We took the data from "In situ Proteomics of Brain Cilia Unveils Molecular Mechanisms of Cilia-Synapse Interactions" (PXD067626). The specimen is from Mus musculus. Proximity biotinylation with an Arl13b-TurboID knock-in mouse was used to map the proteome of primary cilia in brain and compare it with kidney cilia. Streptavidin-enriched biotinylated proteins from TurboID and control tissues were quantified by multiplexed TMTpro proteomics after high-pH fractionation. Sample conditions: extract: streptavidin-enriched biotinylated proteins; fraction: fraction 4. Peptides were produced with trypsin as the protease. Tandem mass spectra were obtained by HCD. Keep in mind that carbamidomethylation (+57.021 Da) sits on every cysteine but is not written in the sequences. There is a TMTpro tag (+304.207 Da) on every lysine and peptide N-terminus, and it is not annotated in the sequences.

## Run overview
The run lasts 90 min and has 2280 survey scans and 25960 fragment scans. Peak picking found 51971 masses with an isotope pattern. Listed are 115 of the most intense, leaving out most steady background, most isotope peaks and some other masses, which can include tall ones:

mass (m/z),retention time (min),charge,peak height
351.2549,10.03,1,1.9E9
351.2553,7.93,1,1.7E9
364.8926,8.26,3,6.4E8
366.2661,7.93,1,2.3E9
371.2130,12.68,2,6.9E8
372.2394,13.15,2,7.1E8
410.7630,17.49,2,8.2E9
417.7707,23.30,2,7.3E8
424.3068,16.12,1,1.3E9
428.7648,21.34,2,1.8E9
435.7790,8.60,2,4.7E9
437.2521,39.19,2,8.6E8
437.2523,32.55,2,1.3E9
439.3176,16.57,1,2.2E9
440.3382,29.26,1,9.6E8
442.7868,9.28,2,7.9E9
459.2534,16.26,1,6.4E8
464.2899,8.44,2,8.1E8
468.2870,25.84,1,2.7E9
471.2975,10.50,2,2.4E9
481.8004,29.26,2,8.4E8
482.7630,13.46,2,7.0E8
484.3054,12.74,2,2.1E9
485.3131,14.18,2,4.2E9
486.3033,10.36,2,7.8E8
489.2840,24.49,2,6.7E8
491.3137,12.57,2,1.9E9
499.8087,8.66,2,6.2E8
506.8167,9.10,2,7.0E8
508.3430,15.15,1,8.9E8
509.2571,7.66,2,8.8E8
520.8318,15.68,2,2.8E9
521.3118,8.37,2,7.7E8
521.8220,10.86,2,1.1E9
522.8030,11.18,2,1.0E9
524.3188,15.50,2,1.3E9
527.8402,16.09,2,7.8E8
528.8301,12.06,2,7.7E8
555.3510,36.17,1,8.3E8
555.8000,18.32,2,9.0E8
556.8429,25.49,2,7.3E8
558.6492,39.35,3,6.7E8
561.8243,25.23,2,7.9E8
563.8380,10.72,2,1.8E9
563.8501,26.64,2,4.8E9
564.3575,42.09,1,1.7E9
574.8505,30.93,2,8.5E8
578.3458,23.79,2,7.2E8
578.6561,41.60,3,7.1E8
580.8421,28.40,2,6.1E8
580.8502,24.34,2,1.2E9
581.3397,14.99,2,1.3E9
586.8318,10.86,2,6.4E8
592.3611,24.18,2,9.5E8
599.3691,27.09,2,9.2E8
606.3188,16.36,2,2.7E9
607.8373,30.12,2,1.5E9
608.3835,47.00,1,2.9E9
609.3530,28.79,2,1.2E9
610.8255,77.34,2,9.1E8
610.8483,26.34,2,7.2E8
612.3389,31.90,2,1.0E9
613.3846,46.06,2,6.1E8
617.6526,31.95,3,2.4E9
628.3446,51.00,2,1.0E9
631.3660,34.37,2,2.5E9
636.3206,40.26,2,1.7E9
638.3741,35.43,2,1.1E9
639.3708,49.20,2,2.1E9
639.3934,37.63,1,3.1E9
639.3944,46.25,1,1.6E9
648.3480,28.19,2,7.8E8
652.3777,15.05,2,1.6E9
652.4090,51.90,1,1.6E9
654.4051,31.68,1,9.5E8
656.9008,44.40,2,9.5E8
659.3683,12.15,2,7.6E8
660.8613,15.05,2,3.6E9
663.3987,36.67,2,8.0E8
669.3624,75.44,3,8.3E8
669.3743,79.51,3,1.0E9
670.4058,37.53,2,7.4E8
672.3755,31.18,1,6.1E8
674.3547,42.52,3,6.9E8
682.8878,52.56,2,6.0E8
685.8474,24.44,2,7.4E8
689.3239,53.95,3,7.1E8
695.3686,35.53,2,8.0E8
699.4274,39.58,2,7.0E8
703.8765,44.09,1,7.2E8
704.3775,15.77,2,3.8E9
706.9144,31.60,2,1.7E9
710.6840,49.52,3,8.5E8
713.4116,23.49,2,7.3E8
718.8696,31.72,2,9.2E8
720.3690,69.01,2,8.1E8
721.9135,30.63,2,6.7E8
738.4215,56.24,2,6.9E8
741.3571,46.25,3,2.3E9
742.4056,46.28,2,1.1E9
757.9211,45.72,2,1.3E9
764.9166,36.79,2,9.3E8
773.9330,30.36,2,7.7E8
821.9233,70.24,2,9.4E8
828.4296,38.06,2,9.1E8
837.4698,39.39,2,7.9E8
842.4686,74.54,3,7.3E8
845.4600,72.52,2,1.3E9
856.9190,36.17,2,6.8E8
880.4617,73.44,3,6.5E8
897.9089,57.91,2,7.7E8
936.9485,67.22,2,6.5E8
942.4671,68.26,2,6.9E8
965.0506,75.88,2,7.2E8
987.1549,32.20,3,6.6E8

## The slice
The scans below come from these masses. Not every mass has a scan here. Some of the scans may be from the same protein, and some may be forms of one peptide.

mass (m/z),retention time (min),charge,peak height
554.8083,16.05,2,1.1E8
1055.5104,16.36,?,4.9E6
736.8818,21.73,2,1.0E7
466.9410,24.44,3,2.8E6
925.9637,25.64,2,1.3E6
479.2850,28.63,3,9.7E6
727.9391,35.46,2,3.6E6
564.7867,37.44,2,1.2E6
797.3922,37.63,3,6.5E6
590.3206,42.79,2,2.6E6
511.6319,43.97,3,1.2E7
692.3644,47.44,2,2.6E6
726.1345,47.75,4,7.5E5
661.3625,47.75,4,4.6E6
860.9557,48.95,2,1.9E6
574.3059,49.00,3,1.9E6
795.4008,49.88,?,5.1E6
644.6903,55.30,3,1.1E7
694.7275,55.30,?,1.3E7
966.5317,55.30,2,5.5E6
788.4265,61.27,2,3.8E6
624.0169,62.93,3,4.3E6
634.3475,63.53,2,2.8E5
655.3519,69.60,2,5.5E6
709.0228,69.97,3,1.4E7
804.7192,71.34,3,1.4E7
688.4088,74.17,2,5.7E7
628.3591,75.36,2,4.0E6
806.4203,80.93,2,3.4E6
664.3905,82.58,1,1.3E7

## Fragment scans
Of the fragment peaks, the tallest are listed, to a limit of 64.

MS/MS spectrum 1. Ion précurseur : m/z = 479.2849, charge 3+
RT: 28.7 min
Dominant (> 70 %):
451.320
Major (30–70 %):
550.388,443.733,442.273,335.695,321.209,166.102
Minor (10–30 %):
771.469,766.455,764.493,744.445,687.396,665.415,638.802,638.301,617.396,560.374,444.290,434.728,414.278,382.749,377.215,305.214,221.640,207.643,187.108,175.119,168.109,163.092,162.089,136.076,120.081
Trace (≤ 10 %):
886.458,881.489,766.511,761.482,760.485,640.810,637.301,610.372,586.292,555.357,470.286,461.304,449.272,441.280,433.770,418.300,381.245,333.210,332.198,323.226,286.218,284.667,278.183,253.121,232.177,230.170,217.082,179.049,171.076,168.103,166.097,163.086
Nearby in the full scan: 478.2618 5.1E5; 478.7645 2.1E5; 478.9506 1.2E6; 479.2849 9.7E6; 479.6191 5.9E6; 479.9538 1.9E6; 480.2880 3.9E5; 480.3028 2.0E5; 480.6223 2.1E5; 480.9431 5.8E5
Fragment annotation: y1 at 451.320, y2 at 550.388, y3 at 665.415, y3^2 at 333.210, y5 at 881.489, y6^3 at 332.198, b1 at 442.273, b1^2 at 221.640, b2 at 555.357, b2^2 at 278.183, b3^2 at 335.695, b5 at 886.458, b5^2 at 443.733, b4-18^2 at 377.215, b5-18^2 at 434.728, a1 at 414.278, internal DT at 217.082, whole tag at 305.214
Top hit: HLDTDVK, probability 95%

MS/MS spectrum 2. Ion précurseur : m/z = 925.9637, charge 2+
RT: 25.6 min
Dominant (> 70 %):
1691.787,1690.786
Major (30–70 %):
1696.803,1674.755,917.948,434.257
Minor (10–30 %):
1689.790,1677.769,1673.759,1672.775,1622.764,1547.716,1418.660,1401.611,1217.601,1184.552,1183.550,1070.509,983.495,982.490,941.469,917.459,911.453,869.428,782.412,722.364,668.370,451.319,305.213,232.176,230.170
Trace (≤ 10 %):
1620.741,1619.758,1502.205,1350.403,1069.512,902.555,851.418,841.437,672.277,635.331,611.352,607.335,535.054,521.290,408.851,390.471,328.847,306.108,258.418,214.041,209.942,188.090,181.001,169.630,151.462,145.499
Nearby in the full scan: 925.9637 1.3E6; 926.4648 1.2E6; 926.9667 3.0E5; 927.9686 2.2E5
Fragment annotation: y1 at 451.319, y2 at 611.352, y3 at 668.370, y4 at 782.412, y5 at 911.453, y6 at 982.490, b1 at 434.257, b2 at 521.290, b3 at 635.331, b4 at 722.364, b5 at 869.428, b7 at 1069.512, b8 at 1183.550, b5-18 at 851.418, a3 at 607.335, a5 at 841.437, precursor-17^2 at 917.459, whole tag at 305.213, b8 isotope at 1184.552
Top hit: ESNSFAENGCK, probability 99%

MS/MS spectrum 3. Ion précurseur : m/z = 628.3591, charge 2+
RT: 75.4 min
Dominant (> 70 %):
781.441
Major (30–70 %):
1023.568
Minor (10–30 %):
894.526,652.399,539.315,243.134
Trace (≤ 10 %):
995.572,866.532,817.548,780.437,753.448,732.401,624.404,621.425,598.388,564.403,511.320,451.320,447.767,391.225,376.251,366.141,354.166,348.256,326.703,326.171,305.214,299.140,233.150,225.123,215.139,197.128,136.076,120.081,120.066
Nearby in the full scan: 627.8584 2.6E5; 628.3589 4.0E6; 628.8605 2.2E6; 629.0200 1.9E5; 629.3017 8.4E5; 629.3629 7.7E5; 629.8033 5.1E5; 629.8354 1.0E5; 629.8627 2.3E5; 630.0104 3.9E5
Fragment annotation: y1 at 120.066, y2 at 233.150, b1 at 376.251, b2 at 539.315, b3 at 652.399, b4 at 781.441, b5 at 894.526, b6 at 1023.568, y2-18 at 215.139, a1 at 348.256, a2 at 511.320, a3 at 624.404, a4 at 753.448, a5 at 866.532, a6 at 995.572, internal LE-18 at 225.123, internal LE at 243.134, Imm-Y at 136.076, whole tag at 305.214
Top hit: AYLELEIT, probability 99%

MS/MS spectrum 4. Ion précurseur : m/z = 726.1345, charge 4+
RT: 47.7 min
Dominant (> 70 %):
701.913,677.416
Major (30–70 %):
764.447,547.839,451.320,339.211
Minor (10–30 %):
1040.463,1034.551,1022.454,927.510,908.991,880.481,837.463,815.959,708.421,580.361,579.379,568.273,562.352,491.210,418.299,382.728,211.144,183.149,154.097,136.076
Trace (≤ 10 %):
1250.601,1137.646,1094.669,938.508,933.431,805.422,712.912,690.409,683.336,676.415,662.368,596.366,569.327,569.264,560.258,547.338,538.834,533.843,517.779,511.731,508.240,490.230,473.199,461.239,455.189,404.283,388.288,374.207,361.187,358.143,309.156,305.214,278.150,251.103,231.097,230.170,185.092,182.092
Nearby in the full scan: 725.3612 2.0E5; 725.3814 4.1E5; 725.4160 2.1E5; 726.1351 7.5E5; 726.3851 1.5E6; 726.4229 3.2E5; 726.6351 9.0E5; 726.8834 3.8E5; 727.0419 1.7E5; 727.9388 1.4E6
Fragment annotation: y1 at 451.320, y2 at 579.379, y3 at 708.421, y4 at 837.463, y5 at 938.508, b1 at 404.283, b3 at 662.368, b4 at 1094.669, b4^2 at 547.839, b5^2 at 596.366, b7^2 at 701.913, b9^2 at 815.959, b10^2 at 880.481, b11^2 at 908.991, y2-17 at 562.352, y3-18 at 690.409, b4-18^2 at 538.834, internal PPN at 309.156, internal PME at 358.143, whole tag at 305.214
Top hit: VEEKPPNPMEGM[+15.9949]TEEQK, probability 99%

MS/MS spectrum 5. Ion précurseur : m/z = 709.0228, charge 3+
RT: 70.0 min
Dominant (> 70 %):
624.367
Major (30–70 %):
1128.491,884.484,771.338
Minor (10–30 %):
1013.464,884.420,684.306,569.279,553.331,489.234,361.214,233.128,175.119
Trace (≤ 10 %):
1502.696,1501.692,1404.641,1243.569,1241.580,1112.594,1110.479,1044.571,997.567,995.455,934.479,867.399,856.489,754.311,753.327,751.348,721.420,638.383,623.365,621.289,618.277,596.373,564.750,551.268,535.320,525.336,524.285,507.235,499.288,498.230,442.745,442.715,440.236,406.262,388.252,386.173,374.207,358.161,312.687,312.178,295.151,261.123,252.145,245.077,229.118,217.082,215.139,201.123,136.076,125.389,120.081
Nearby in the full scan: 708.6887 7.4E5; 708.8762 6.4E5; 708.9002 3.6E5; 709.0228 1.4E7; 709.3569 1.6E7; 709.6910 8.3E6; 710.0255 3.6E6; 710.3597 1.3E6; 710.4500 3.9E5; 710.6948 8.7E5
Fragment annotation: y1 at 175.119, y2 at 312.178, y3 at 440.236, y4 at 569.279, y5 at 684.306, y6 at 771.338, y6^2 at 386.173, y7 at 884.420, y7^2 at 442.715, y8 at 1013.464, y8^2 at 507.235, y9 at 1128.491, y9^2 at 564.750, y10 at 1241.580, y10^2 at 621.289, y11 at 1404.641, y12 at 1501.692, y12^2 at 751.348, b1 at 406.262, b2 at 553.331, b3 at 624.367, b4 at 721.420, b5 at 884.484, b6 at 997.567, b7 at 1112.594, y2-17 at 295.151, y4-18 at 551.268, y6-18 at 753.327, y6-17 at 754.311, y7-17 at 867.399, y8-18 at 995.455, y8-18^2 at 498.230, y9-18 at 1110.479, b2-18 at 535.320, a2 at 525.336, a3 at 596.373, a5 at 856.489, internal LS at 201.123, internal DE-28 at 217.082, internal ID at 229.118, internal PY-28 at 233.128, internal DE at 245.077, internal PY at 261.123, internal IDE at 358.161, internal PYI at 374.207, internal PYID at 489.234, internal PYIDE at 618.277, Imm-F at 120.081, Imm-Y at 136.076, y12 isotope at 1502.696
Top hit: TFAPYIDELSDEQHR, probability 99%

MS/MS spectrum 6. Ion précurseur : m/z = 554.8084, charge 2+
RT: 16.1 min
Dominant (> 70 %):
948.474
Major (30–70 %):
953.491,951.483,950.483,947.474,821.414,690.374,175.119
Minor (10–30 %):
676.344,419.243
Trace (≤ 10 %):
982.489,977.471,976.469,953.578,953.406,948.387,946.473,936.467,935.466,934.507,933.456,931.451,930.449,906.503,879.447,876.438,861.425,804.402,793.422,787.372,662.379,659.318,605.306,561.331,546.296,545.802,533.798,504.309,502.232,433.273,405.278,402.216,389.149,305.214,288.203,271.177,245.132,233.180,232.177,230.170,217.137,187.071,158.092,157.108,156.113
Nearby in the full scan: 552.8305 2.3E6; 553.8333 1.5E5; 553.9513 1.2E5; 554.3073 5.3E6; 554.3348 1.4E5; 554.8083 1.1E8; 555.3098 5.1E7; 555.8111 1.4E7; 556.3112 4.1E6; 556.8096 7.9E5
Fragment annotation: y1 at 175.119, y2 at 288.203, y3 at 419.243, y5 at 605.306, y6 at 676.344, b1 at 433.273, b2 at 504.309, b3 at 561.331, b4 at 690.374, b5 at 821.414, y1-18 at 157.108, y1-17 at 158.092, y2-17 at 271.177, y3-17 at 402.216, y6-17 at 659.318, a1 at 405.278, a4 at 662.379, a5 at 793.422, precursor-18^2 at 545.802, precursor-17^2 at 546.296, internal AGEM at 389.149, whole tag at 305.214
Top hit: QAGEMIR, probability 99%

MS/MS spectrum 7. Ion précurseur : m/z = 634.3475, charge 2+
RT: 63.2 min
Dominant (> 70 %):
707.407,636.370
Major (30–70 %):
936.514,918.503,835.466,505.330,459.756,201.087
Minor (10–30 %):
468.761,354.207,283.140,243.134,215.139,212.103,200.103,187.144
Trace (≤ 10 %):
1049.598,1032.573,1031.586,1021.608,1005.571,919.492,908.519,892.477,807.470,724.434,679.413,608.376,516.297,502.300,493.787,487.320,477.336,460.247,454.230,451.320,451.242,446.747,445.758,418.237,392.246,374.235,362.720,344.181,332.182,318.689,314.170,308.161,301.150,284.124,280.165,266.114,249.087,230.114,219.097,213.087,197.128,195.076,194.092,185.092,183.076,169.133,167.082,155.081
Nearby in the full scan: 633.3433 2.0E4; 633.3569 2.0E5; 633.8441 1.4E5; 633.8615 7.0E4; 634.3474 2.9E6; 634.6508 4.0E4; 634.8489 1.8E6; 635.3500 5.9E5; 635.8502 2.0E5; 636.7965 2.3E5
Fragment annotation: y2 at 219.097, y3 at 332.182, b1 at 392.246, b2 at 505.330, b3 at 636.370, b4 at 707.407, b5 at 835.466, b6 at 936.514, b7 at 1049.598, y2-18 at 201.087, y3-18 at 314.170, b2-18 at 487.320, b6-18 at 918.503, b6-17 at 919.492, b7-18 at 1031.586, b7-17 at 1032.573, a2 at 477.336, a3 at 608.376, a4 at 679.413, a5 at 807.470, a6 at 908.519, a7 at 1021.608, internal TL-28 at 187.144, internal TL-18 at 197.128, internal AQ at 200.103, internal QT-18 at 212.103, internal TL at 215.139, internal QT at 230.114, internal LE at 243.134, internal AQT-18 at 283.140, internal AQT at 301.150, internal TLE at 344.181
Top hit: SLMAQTLEA, probability 99%

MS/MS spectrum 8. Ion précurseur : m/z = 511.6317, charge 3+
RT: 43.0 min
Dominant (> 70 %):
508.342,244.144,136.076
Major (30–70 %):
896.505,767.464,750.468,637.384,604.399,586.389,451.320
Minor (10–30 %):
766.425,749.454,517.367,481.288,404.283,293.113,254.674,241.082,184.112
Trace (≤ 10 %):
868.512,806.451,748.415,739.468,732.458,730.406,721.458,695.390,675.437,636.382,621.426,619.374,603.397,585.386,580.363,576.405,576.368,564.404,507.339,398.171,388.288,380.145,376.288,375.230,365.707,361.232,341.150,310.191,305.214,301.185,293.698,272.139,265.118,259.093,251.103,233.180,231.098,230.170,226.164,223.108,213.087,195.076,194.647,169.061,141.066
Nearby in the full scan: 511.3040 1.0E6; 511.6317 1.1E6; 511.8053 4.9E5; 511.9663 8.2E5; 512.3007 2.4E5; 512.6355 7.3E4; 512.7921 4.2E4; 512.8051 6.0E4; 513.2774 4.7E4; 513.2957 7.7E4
Fragment annotation: y1 at 451.320, y1^2 at 226.164, y2 at 508.342, y2^2 at 254.674, y3 at 637.384, y4 at 766.425, b1 at 404.283, b2 at 517.367, b3 at 604.399, b4 at 767.464, b5 at 896.505, y3-18 at 619.374, y3-18^2 at 310.191, y4-18 at 748.415, b3-18 at 586.389, b4-18 at 749.454, a1 at 376.288, a3 at 576.405, a4 at 739.468, a5 at 868.512, internal SY-28 at 223.108, internal EE-28 at 231.098, internal EE-18 at 241.082, internal SY at 251.103, internal EE at 259.093, internal YE-28 at 265.118, internal YE at 293.113, internal SYE at 380.145, Imm-Y at 136.076, whole tag at 305.214
Top hit: VISYEEGK, probability 99%

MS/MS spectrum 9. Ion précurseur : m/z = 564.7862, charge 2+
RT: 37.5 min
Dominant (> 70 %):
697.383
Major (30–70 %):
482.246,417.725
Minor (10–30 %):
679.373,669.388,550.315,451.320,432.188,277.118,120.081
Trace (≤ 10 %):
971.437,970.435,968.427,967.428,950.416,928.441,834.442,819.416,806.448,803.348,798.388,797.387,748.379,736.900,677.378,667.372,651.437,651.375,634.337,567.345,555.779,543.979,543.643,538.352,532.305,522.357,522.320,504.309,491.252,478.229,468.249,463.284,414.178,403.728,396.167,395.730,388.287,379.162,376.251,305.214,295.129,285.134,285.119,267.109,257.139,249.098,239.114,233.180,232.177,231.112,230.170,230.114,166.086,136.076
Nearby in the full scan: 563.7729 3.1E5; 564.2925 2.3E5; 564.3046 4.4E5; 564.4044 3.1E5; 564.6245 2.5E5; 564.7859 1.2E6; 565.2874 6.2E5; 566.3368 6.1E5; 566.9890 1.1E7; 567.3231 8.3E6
Fragment annotation: y1 at 166.086, y2 at 295.129, y3 at 432.188, b1 at 376.251, b2 at 463.284, b3 at 550.315, b4 at 697.383, b5 at 834.442, b5^2 at 417.725, b6^2 at 482.246, y2-18 at 277.118, y3-18 at 414.178, b3-18 at 532.305, b4-18 at 679.373, a3 at 522.320, a4 at 669.388, a5 at 806.448, precursor-18^2 at 555.779, internal HE-28 at 239.114, internal HE-18 at 249.098, internal FH-28 at 257.139, internal HE at 267.109, internal FH at 285.134, Imm-F at 120.081, whole tag at 305.214
Top hit: ASSFHEF, probability 99%

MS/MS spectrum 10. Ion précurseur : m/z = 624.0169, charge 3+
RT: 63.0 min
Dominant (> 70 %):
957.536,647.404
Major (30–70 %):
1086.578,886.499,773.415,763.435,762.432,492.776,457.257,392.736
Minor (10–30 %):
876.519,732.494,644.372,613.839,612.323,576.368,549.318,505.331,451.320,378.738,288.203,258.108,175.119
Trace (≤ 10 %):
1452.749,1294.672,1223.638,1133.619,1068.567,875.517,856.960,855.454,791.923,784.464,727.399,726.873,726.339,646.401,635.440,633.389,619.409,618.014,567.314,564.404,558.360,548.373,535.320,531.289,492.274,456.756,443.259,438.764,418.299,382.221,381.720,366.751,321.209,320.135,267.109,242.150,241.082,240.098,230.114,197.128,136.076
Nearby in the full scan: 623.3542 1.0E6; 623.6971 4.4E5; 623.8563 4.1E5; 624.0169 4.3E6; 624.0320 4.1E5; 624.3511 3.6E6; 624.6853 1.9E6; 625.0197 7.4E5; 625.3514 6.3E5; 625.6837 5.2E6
Fragment annotation: y1 at 175.119, y2 at 288.203, y4 at 531.289, y5 at 644.372, y6 at 773.415, y7 at 886.499, y8 at 957.536, y9 at 1086.578, y10 at 1223.638, y10^2 at 612.323, y11 at 1294.672, y13 at 1452.749, y13^2 at 726.873, b1 at 418.299, b2 at 505.331, b3 at 576.368, b4 at 647.404, b5 at 784.464, b5^2 at 392.736, b6^2 at 457.257, b7^2 at 492.776, b8^2 at 549.318, b9^2 at 613.839, b11^2 at 727.399, b12^2 at 791.923, y9-18 at 1068.567, b3-18 at 558.360, a3 at 548.373, a4 at 619.409, precursor-18^3 at 618.014, internal SAA at 230.114, internal HE at 267.109
Top hit: ISAAHEALEINEIR, probability 99%

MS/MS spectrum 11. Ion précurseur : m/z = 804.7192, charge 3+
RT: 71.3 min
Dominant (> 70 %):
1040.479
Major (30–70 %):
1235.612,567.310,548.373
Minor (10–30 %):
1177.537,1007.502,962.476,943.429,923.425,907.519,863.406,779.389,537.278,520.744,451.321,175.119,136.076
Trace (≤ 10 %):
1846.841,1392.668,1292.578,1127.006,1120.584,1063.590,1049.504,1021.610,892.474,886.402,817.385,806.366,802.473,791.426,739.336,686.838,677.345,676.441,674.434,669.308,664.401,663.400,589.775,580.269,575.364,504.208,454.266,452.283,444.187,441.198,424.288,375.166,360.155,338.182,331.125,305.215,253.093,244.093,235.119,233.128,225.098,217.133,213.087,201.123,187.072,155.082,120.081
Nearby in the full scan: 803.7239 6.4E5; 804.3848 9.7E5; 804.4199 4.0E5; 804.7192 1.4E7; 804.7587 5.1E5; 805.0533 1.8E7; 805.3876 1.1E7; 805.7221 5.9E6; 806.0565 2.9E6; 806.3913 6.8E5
Fragment annotation: y1 at 175.119, y2 at 338.182, y4 at 537.278, y6 at 739.336, y7 at 886.402, y8 at 943.429, y9 at 1040.479, y9^2 at 520.744, y10 at 1177.537, y14^2 at 817.385, y16^2 at 923.425, b1 at 452.283, b2 at 567.310, b4 at 779.389, b5 at 892.474, b6 at 1007.502, b7 at 1120.584, b8 at 1235.612, b9^2 at 686.838, y10-18^2 at 580.269, a1 at 424.288, internal PG at 155.082, internal DP at 213.087, internal DH-28 at 225.098, internal HP at 235.119, internal DQ at 244.093, internal DH at 253.093, internal SDQ at 331.125, internal DPDL at 441.198, internal PGFSD at 504.208, internal PDLDLD at 669.308, Imm-F at 120.081, Imm-Y at 136.076, whole tag at 305.215
Top hit: FDPDLDLDHPGFSDQAYR, probability 99%

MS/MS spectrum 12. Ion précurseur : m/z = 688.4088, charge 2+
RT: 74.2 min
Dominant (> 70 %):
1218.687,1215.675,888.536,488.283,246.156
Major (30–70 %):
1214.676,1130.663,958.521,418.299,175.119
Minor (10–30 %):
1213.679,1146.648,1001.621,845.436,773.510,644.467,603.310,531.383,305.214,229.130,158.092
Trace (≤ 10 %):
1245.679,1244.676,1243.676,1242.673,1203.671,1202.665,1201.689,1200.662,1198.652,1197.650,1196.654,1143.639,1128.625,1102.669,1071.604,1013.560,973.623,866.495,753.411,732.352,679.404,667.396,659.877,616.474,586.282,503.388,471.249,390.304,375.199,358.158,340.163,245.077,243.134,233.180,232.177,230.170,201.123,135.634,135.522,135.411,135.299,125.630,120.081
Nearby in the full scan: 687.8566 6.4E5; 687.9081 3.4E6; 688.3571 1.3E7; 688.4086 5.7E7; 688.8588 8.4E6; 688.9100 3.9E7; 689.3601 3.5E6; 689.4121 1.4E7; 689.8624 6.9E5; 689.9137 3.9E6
Fragment annotation: y1 at 175.119, y2 at 246.156, y3 at 375.199, y4 at 488.283, y5 at 603.310, y6 at 732.352, y7 at 845.436, y8 at 958.521, b1 at 418.299, b2 at 531.383, b3 at 644.467, b4 at 773.510, b5 at 888.536, b6 at 1001.621, b7 at 1130.663, b8 at 1201.689, y1-17 at 158.092, y2-17 at 229.130, y5-17 at 586.282, a1 at 390.304, a2 at 503.388, a3 at 616.474, a6 at 973.623, a7 at 1102.669, precursor-18^2 at 679.404, internal IE at 243.134, internal ED at 245.077, internal IED at 358.158, internal LIED at 471.249, whole tag at 305.214
Top hit: LLIEDLEAR, probability 99%

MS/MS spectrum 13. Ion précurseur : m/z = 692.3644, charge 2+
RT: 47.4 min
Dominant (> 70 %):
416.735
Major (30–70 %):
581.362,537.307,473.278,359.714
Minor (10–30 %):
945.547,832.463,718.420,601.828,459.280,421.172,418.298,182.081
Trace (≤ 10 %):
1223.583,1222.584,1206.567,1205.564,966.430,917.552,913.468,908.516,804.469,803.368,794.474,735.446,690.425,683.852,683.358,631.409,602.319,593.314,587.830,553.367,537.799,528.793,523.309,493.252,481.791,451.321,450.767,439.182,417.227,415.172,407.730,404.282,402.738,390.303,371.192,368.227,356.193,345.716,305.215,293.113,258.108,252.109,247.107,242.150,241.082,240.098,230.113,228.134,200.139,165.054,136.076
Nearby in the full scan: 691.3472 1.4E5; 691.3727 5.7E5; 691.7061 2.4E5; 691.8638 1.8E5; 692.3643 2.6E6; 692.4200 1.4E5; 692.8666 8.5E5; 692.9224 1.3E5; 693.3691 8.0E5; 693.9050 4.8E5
Fragment annotation: y1 at 182.081, y3 at 439.182, y6 at 803.368, y7 at 966.430, b1 at 418.298, b2 at 581.362, b3 at 718.420, b4 at 832.463, b4^2 at 416.735, b5 at 945.547, b5^2 at 473.278, b6^2 at 537.307, b7^2 at 601.828, y2-18 at 293.113, y3-18 at 421.172, b4-18^2 at 407.730, b6-17^2 at 528.793, b7-17^2 at 593.314, a1 at 390.303, a2 at 553.367, a3 at 690.425, a4 at 804.469, a5 at 917.552, precursor-18^2 at 683.358, precursor-17^2 at 683.852, internal NL-28 at 200.139, internal NL at 228.134, internal QE-28 at 230.113, internal QE-18 at 240.098, internal LQ at 242.150, internal HN at 252.109, internal QE at 258.108, internal NLQ at 356.193, internal LQE at 371.192, internal YHN at 415.172, internal HNLQ at 493.252, Imm-Y at 136.076, whole tag at 305.215
Top hit: LYHNLQEY, probability 99%

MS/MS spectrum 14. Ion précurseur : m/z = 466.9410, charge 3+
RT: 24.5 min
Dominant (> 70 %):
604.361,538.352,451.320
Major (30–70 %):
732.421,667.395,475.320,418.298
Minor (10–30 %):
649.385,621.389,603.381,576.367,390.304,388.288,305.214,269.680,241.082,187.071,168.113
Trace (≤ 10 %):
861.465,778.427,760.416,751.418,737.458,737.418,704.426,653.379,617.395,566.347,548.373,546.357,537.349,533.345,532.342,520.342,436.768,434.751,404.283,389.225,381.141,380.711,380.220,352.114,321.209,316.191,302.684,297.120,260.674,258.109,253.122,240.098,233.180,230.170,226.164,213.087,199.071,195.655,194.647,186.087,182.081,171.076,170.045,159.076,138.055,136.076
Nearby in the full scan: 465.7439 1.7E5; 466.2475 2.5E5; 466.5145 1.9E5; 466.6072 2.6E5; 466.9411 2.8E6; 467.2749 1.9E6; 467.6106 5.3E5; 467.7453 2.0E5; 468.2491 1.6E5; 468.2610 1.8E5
Fragment annotation: y1 at 451.320, y1^2 at 226.164, y2 at 538.352, y2^2 at 269.680, y3 at 667.395, b1 at 418.298, b2 at 475.320, b3 at 604.361, b4 at 732.421, b5 at 861.465, y2-18 at 520.342, y2-18^2 at 260.674, y3-18 at 649.385, y4-17 at 778.427, y4-18^2 at 389.225, a1 at 390.304, a3 at 576.367, a4 at 704.426, internal GE-28 at 159.076, internal GE at 187.071, internal EQ-18 at 240.098, internal EQ at 258.109, whole tag at 305.214
Top hit: LGEQESK, probability 98%

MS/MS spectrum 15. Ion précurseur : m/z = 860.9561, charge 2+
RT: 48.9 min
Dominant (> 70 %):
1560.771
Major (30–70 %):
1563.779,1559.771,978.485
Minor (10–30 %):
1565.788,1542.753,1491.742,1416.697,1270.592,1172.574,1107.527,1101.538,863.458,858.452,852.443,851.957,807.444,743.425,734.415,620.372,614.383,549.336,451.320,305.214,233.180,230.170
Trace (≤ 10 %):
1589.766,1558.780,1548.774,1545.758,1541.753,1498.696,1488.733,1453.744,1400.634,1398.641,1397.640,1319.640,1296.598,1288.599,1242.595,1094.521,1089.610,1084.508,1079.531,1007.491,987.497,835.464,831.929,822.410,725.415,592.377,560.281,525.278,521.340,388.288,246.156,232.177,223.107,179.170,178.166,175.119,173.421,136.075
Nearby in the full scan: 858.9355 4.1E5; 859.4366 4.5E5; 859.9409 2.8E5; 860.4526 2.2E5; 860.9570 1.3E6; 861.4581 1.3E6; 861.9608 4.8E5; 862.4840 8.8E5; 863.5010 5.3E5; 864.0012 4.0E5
Fragment annotation: y1 at 451.320, y2 at 614.383, y3 at 743.425, y4 at 858.452, y5 at 987.497, y6 at 1101.538, y7 at 1172.574, y8 at 1319.640, b2 at 549.336, b3 at 620.372, b4 at 734.415, b5 at 863.458, b6 at 978.485, b7 at 1107.527, b8 at 1270.592, y3-18 at 725.415, y6-17 at 1084.508, a2 at 521.340, a3 at 592.377, a5 at 835.464, a7 at 1079.531, a8 at 1242.595, precursor-18^2 at 851.957, precursor-17^2 at 852.443, Imm-Y at 136.075, whole tag at 305.214
Top hit: PFANEDEYK, probability 99%

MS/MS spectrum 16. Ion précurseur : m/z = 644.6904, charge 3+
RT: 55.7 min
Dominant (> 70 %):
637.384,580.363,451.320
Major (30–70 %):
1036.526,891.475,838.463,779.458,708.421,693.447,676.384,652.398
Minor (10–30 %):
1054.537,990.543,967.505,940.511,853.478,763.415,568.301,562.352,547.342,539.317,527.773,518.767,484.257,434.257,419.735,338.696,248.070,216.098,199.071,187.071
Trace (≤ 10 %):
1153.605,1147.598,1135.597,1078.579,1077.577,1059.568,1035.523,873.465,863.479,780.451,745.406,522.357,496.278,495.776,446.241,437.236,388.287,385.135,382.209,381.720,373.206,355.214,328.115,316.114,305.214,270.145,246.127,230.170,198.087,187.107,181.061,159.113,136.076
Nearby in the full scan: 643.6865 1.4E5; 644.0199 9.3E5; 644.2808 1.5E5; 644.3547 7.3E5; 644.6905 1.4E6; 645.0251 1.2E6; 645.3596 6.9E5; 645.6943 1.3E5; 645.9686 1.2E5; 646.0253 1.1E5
Fragment annotation: y1 at 451.320, y2 at 580.363, y3 at 637.384, y4 at 708.421, y5 at 779.458, b2 at 539.317, b3 at 652.398, b5 at 838.463, b6 at 967.505, b7 at 1054.537, b8 at 1153.605, y2-18 at 562.352, y5-17^2 at 381.720, y8-17 at 1077.577, b7-18 at 1036.526, b8-18 at 1135.597, internal SV-28 at 159.113, internal GE at 187.071, internal SV at 187.107, internal GEE at 316.114, whole tag at 305.214, y8-17 isotope at 1078.579
Top hit: SFIGEESVAAGEK, probability 99%

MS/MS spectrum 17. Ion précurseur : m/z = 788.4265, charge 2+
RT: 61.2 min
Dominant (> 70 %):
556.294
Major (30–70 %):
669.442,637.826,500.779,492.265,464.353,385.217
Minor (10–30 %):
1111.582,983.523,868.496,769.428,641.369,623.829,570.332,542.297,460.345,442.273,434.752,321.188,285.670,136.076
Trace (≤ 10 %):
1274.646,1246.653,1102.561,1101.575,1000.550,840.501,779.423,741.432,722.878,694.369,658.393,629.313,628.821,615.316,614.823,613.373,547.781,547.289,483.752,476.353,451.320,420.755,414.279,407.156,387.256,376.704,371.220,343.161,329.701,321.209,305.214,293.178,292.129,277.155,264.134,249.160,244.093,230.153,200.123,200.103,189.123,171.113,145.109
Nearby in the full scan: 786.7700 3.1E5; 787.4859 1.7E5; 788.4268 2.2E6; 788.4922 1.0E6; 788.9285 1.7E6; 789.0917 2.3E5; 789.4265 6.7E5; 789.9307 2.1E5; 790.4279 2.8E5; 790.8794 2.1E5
Fragment annotation: y2 at 189.123, b1 at 442.273, b2 at 570.332, b3 at 641.369, b4 at 769.428, b5 at 868.496, b5^2 at 434.752, b6 at 983.523, b6^2 at 492.265, b7 at 1111.582, b7^2 at 556.294, b8 at 1274.646, b8^2 at 637.826, b9^2 at 694.369, b10^2 at 722.878, y2-18 at 171.113, b6-17^2 at 483.752, b7-18^2 at 547.289, b7-17^2 at 547.781, b8-18^2 at 628.821, b8-17^2 at 629.313, a1 at 414.279, a3 at 613.373, a4 at 741.432, a5 at 840.501, a8 at 1246.653, precursor-18^2 at 779.423, internal QA at 200.103, internal DQ at 244.093, internal YL-28 at 249.160, internal QY-28 at 264.134, internal YL at 277.155, internal QY at 292.129, internal QVD at 343.161, internal DQY at 407.156, Imm-Y at 136.076, whole tag at 305.214
Top hit: HQAQVDQYLGL, probability 99%

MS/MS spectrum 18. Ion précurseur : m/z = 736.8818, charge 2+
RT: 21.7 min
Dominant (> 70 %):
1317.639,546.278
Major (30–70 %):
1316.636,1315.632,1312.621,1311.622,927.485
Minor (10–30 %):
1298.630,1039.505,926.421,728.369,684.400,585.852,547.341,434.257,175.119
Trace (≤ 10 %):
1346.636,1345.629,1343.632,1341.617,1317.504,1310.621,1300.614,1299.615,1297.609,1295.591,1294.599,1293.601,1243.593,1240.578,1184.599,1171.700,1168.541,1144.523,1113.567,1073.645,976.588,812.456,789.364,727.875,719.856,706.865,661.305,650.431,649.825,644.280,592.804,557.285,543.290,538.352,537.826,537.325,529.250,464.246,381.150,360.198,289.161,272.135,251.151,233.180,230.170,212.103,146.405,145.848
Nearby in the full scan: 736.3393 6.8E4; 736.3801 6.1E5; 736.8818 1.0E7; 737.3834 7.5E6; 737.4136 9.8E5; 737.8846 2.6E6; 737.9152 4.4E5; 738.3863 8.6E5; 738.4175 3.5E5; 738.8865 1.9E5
Fragment annotation: y1 at 175.119, y2 at 289.161, y3 at 360.198, y4 at 546.278, y5 at 661.305, y6 at 789.364, y7 at 926.421, y8 at 1039.505, b1 at 434.257, b2 at 547.341, b3 at 684.400, b4 at 812.456, b5 at 927.485, b5^2 at 464.246, b6 at 1113.567, b6^2 at 557.285, b7 at 1184.599, b7^2 at 592.804, b8^2 at 649.825, y2-17 at 272.135, y4-17 at 529.250, y5-17 at 644.280, precursor-18^2 at 727.875, precursor-17^2 at 728.369, internal IH at 251.151, internal HQD at 381.150
Top hit: EIHQDWANR, probability 99%

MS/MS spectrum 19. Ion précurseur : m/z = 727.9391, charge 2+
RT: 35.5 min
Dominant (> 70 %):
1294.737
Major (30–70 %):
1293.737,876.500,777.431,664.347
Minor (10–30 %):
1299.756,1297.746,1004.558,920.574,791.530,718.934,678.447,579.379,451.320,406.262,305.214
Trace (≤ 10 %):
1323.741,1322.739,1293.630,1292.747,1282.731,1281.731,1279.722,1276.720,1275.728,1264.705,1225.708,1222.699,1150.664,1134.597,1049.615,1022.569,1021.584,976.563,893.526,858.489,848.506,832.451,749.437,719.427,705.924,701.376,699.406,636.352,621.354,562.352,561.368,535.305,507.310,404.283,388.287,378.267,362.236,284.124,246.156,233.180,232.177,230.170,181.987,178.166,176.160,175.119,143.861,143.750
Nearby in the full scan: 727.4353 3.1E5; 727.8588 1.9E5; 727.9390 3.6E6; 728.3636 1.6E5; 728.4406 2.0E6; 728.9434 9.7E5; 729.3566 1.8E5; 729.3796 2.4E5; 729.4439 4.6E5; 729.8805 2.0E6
Fragment annotation: y1 at 451.320, y2 at 579.379, y3 at 678.447, y4 at 791.530, y5 at 920.574, y6 at 1049.615, b1 at 406.262, b2 at 535.305, b3 at 664.347, b4 at 777.431, b5 at 876.500, b6 at 1004.558, y2-18 at 561.368, y2-17 at 562.352, b5-18 at 858.489, a1 at 378.267, a2 at 507.310, a3 at 636.352, a4 at 749.437, a5 at 848.506, a6 at 976.563, precursor-18^2 at 718.934, precursor-17^2 at 719.427, whole tag at 305.214
Top hit: TEEIVQK, probability 99%

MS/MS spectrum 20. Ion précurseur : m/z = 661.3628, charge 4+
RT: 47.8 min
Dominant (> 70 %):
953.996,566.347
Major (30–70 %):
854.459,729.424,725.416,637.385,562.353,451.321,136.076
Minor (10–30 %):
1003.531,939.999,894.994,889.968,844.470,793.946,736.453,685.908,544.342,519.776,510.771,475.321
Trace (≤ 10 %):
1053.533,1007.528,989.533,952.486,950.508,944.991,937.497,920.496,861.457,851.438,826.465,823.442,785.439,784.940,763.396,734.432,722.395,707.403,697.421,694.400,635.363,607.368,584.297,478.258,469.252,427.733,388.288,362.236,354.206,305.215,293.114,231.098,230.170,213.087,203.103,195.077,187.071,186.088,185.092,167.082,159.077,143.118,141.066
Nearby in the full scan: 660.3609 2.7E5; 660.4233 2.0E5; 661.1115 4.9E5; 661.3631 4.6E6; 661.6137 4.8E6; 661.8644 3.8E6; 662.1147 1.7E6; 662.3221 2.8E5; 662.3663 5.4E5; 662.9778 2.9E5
Fragment annotation: y1 at 451.321, y2 at 566.347, y3 at 637.385, y4 at 736.453, y10^2 at 685.908, y11^2 at 729.424, y12^2 at 793.946, y13^2 at 844.470, y14^2 at 894.994, b1 at 362.236, b2 at 475.321, b3 at 562.353, b4 at 725.416, b5 at 854.459, b11^2 at 763.396, b13^2 at 861.457, b14^2 at 889.968, b15^2 at 953.996, b16^2 at 1003.531, y12-18^2 at 784.940, y12-17^2 at 785.439, y15-18^2 at 950.508, b3-18 at 544.342, b4-18 at 707.403, b6-18 at 937.497, b15-18^2 at 944.991, a4 at 697.421, a5 at 826.465, internal AD-28 at 159.077, internal SP-18 at 167.082, internal SP at 185.092, internal GQ at 186.088, internal AD at 187.071, internal TT at 203.103, internal ET-18 at 213.087, internal ET at 231.098, internal YE at 293.114, internal PRPVGQ at 635.363, Imm-Y at 136.076, whole tag at 305.215
Top hit: GLSYETTESPRPVGQVADK, probability 99%

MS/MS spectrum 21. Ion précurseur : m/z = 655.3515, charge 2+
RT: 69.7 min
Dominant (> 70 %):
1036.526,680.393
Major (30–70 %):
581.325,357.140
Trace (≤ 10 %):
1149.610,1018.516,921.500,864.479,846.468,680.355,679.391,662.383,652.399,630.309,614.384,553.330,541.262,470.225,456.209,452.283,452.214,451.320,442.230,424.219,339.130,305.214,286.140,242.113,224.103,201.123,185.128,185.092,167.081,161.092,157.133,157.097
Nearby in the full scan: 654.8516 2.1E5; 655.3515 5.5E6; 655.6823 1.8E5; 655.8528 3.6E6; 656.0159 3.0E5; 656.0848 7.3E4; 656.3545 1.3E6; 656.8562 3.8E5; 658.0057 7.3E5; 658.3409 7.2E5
Fragment annotation: y2 at 161.092, y7 at 630.309, b1 at 452.283, b2 at 581.325, b3 at 680.393, b5 at 864.479, b6 at 921.500, b7 at 1036.526, b8 at 1149.610, b3-18 at 662.383, b5-18 at 846.468, b7-18 at 1018.516, a2 at 553.330, a3 at 652.399, internal PS-28 at 157.097, internal LA-28 at 157.133, internal PS-18 at 167.081, internal PS at 185.092, internal LA at 185.128, internal PSG-18 at 224.103, internal PSG at 242.113, internal GDL at 286.140, internal PSGD at 357.140, internal PSGDL at 470.225, internal PSGDLA at 541.262, whole tag at 305.214
Top hit: FEVPSGDLAA, probability 99%

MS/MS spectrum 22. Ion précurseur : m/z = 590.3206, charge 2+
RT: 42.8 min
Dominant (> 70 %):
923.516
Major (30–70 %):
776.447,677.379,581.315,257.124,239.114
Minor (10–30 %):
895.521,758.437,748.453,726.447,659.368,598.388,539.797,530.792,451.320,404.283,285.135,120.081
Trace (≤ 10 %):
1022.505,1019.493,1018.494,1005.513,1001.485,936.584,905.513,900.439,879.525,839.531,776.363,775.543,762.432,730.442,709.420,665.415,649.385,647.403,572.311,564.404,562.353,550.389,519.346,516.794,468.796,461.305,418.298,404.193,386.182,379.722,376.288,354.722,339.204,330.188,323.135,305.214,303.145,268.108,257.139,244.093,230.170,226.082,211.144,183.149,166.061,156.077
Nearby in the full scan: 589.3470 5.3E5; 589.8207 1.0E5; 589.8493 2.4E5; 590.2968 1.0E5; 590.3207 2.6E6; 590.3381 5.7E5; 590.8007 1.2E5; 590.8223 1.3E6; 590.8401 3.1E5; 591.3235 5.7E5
Fragment annotation: y2 at 257.124, y3 at 404.193, y7 at 776.363, b1 at 404.283, b2 at 461.305, b4 at 677.379, b5 at 776.447, b6 at 923.516, b7^2 at 530.792, y2-18 at 239.114, y3-18 at 386.182, b4-18 at 659.368, b5-18 at 758.437, b6-18 at 905.513, a1 at 376.288, a3 at 562.353, a4 at 649.385, a5 at 748.453, a6 at 895.521, precursor-18^2 at 581.315, internal FH-28 at 257.139, internal FH at 285.135, Imm-F at 120.081, whole tag at 305.214
Top hit: VGESVFHT, probability 99%

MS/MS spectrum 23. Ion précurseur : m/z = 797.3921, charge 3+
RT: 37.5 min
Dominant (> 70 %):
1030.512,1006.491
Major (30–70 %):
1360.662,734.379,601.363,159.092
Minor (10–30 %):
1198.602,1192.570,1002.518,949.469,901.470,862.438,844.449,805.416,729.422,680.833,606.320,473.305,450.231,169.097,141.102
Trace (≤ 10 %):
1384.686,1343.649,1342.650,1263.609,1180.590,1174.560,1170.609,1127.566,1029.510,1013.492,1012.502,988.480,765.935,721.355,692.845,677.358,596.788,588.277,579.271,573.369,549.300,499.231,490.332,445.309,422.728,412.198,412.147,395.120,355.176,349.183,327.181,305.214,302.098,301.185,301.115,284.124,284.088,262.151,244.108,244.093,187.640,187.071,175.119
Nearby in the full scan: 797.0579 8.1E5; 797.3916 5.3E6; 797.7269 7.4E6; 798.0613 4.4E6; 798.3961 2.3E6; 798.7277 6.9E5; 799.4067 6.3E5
Fragment annotation: y1 at 175.119, y2 at 262.151, y3 at 349.183, y4 at 450.231, y5 at 549.300, y6 at 606.320, y7 at 677.358, y8 at 734.379, y9 at 805.416, y10 at 862.438, y11 at 949.469, y12 at 1006.491, y13 at 1192.570, y13^2 at 596.788, y14 at 1263.609, y15 at 1360.662, y15^2 at 680.833, b2 at 473.305, b3 at 601.363, b4 at 729.422, b5 at 844.449, b6 at 901.470, b7 at 1030.512, b8 at 1127.566, b9 at 1198.602, b10 at 1384.686, y12-18 at 988.480, y13-18 at 1174.560, y13-17^2 at 588.277, y15-18 at 1342.650, b7-18 at 1012.502, b7-17 at 1013.492, b9-18 at 1180.590, a2 at 445.309, a3 at 573.369, a7 at 1002.518, a9 at 1170.609, internal PA-28 at 141.102, internal PA at 169.097, internal GE at 187.071, internal QD at 244.093, internal WG at 244.108, internal DGE-18 at 284.088, internal GEP at 284.124, internal QDG at 301.115, internal DGE at 302.098, internal PAW at 355.176, internal PAWG at 412.198, internal PAWGS at 499.231, Imm-W at 159.092, whole tag at 305.214, y15-18 isotope at 1343.649
Top hit: PAQQDGEPAWGSGAGAGVTSSR, probability 99%

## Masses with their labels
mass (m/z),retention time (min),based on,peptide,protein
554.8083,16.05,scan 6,QAGEMIR,Impa1
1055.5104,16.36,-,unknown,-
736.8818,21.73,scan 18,EIHQDWANR,Brk1
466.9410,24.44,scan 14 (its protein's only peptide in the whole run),LGEQESK,Kpna6 (rests on one peptide)
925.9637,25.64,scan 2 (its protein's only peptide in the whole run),ESNSFAENGCK,Sc5d (rests on one peptide)
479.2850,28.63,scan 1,HLDTDVK,Ric8a
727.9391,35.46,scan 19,TEEIVQK,Crot
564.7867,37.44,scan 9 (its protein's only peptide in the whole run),ASSFHEF,Tbc1d22b (rests on one peptide)
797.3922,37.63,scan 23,PAQQDGEPAWGSGAGAGVTSSR,Rtn1
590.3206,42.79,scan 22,VGESVFHT,Ndufa13
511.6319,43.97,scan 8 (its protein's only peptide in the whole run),VISYEEGK,Rheb (rests on one peptide)
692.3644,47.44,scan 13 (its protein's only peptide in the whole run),LYHNLQEY,Asphd2 (rests on one peptide)
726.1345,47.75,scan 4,VEEKPPNPMEGM[+15.9949]TEEQK,Ric8a
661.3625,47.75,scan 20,GLSYETTESPRPVGQVADK,Rtn1
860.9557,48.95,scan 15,PFANEDEYK,Crot
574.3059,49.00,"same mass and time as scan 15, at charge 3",PFANEDEYK,Crot
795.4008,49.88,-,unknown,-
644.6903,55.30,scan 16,SFIGEESVAAGEK,Impa1
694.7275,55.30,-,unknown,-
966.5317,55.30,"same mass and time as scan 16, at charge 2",SFIGEESVAAGEK,Impa1
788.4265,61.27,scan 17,HQAQVDQYLGL,Rtn1
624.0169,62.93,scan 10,ISAAHEALEINEIR,St7
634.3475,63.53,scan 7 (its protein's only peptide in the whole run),SLMAQTLEA,Mrps7 (rests on one peptide)
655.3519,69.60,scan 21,FEVPSGDLAA,Th
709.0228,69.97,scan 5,TFAPYIDELSDEQHR,Rtn1
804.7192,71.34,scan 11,FDPDLDLDHPGFSDQAYR,Th
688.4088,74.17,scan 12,LLIEDLEAR,Ndufa13
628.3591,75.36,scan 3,AYLELEIT,Rtn1
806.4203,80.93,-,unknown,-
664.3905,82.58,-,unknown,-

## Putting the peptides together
- Scans 1 and 4: 2 peptides of Chaperone Ric-8A (Ric8a, Q3TIR3). These scans cover residues 382-388 and 459-475 of its 530 residues.
- Scans 3, 5, 17, 20 and 23: 5 peptides of Reticulon-1 (Rtn1, Q8K0T0). These scans cover residues 40-61, 259-273, 365-383, 663-670 and 746-756 of its 780 residues.
- Scans 6 and 16: 2 peptides of Inositol monophosphatase 1 (Impa1, O55023). These scans cover residues 18-24 and 66-78 of its 277 residues.
- Scans 11 and 21: 2 peptides of Tyrosine 3-monooxygenase (Th, P24529). These scans cover residues 135-144 and 184-201 of its 498 residues.
- Scans 12 and 22: 2 peptides of NADH dehydrogenase [ubiquinone] 1 alpha subcomplex subunit 13 (Ndufa13, Q9ERS2). These scans cover residues 60-68 and 106-113 of its 144 residues.
- Scans 15 and 19: 2 peptides of Peroxisomal carnitine O-octanoyltransferase (Crot, Q9DC50). These scans cover residues 41-49 and 51-57 of its 612 residues.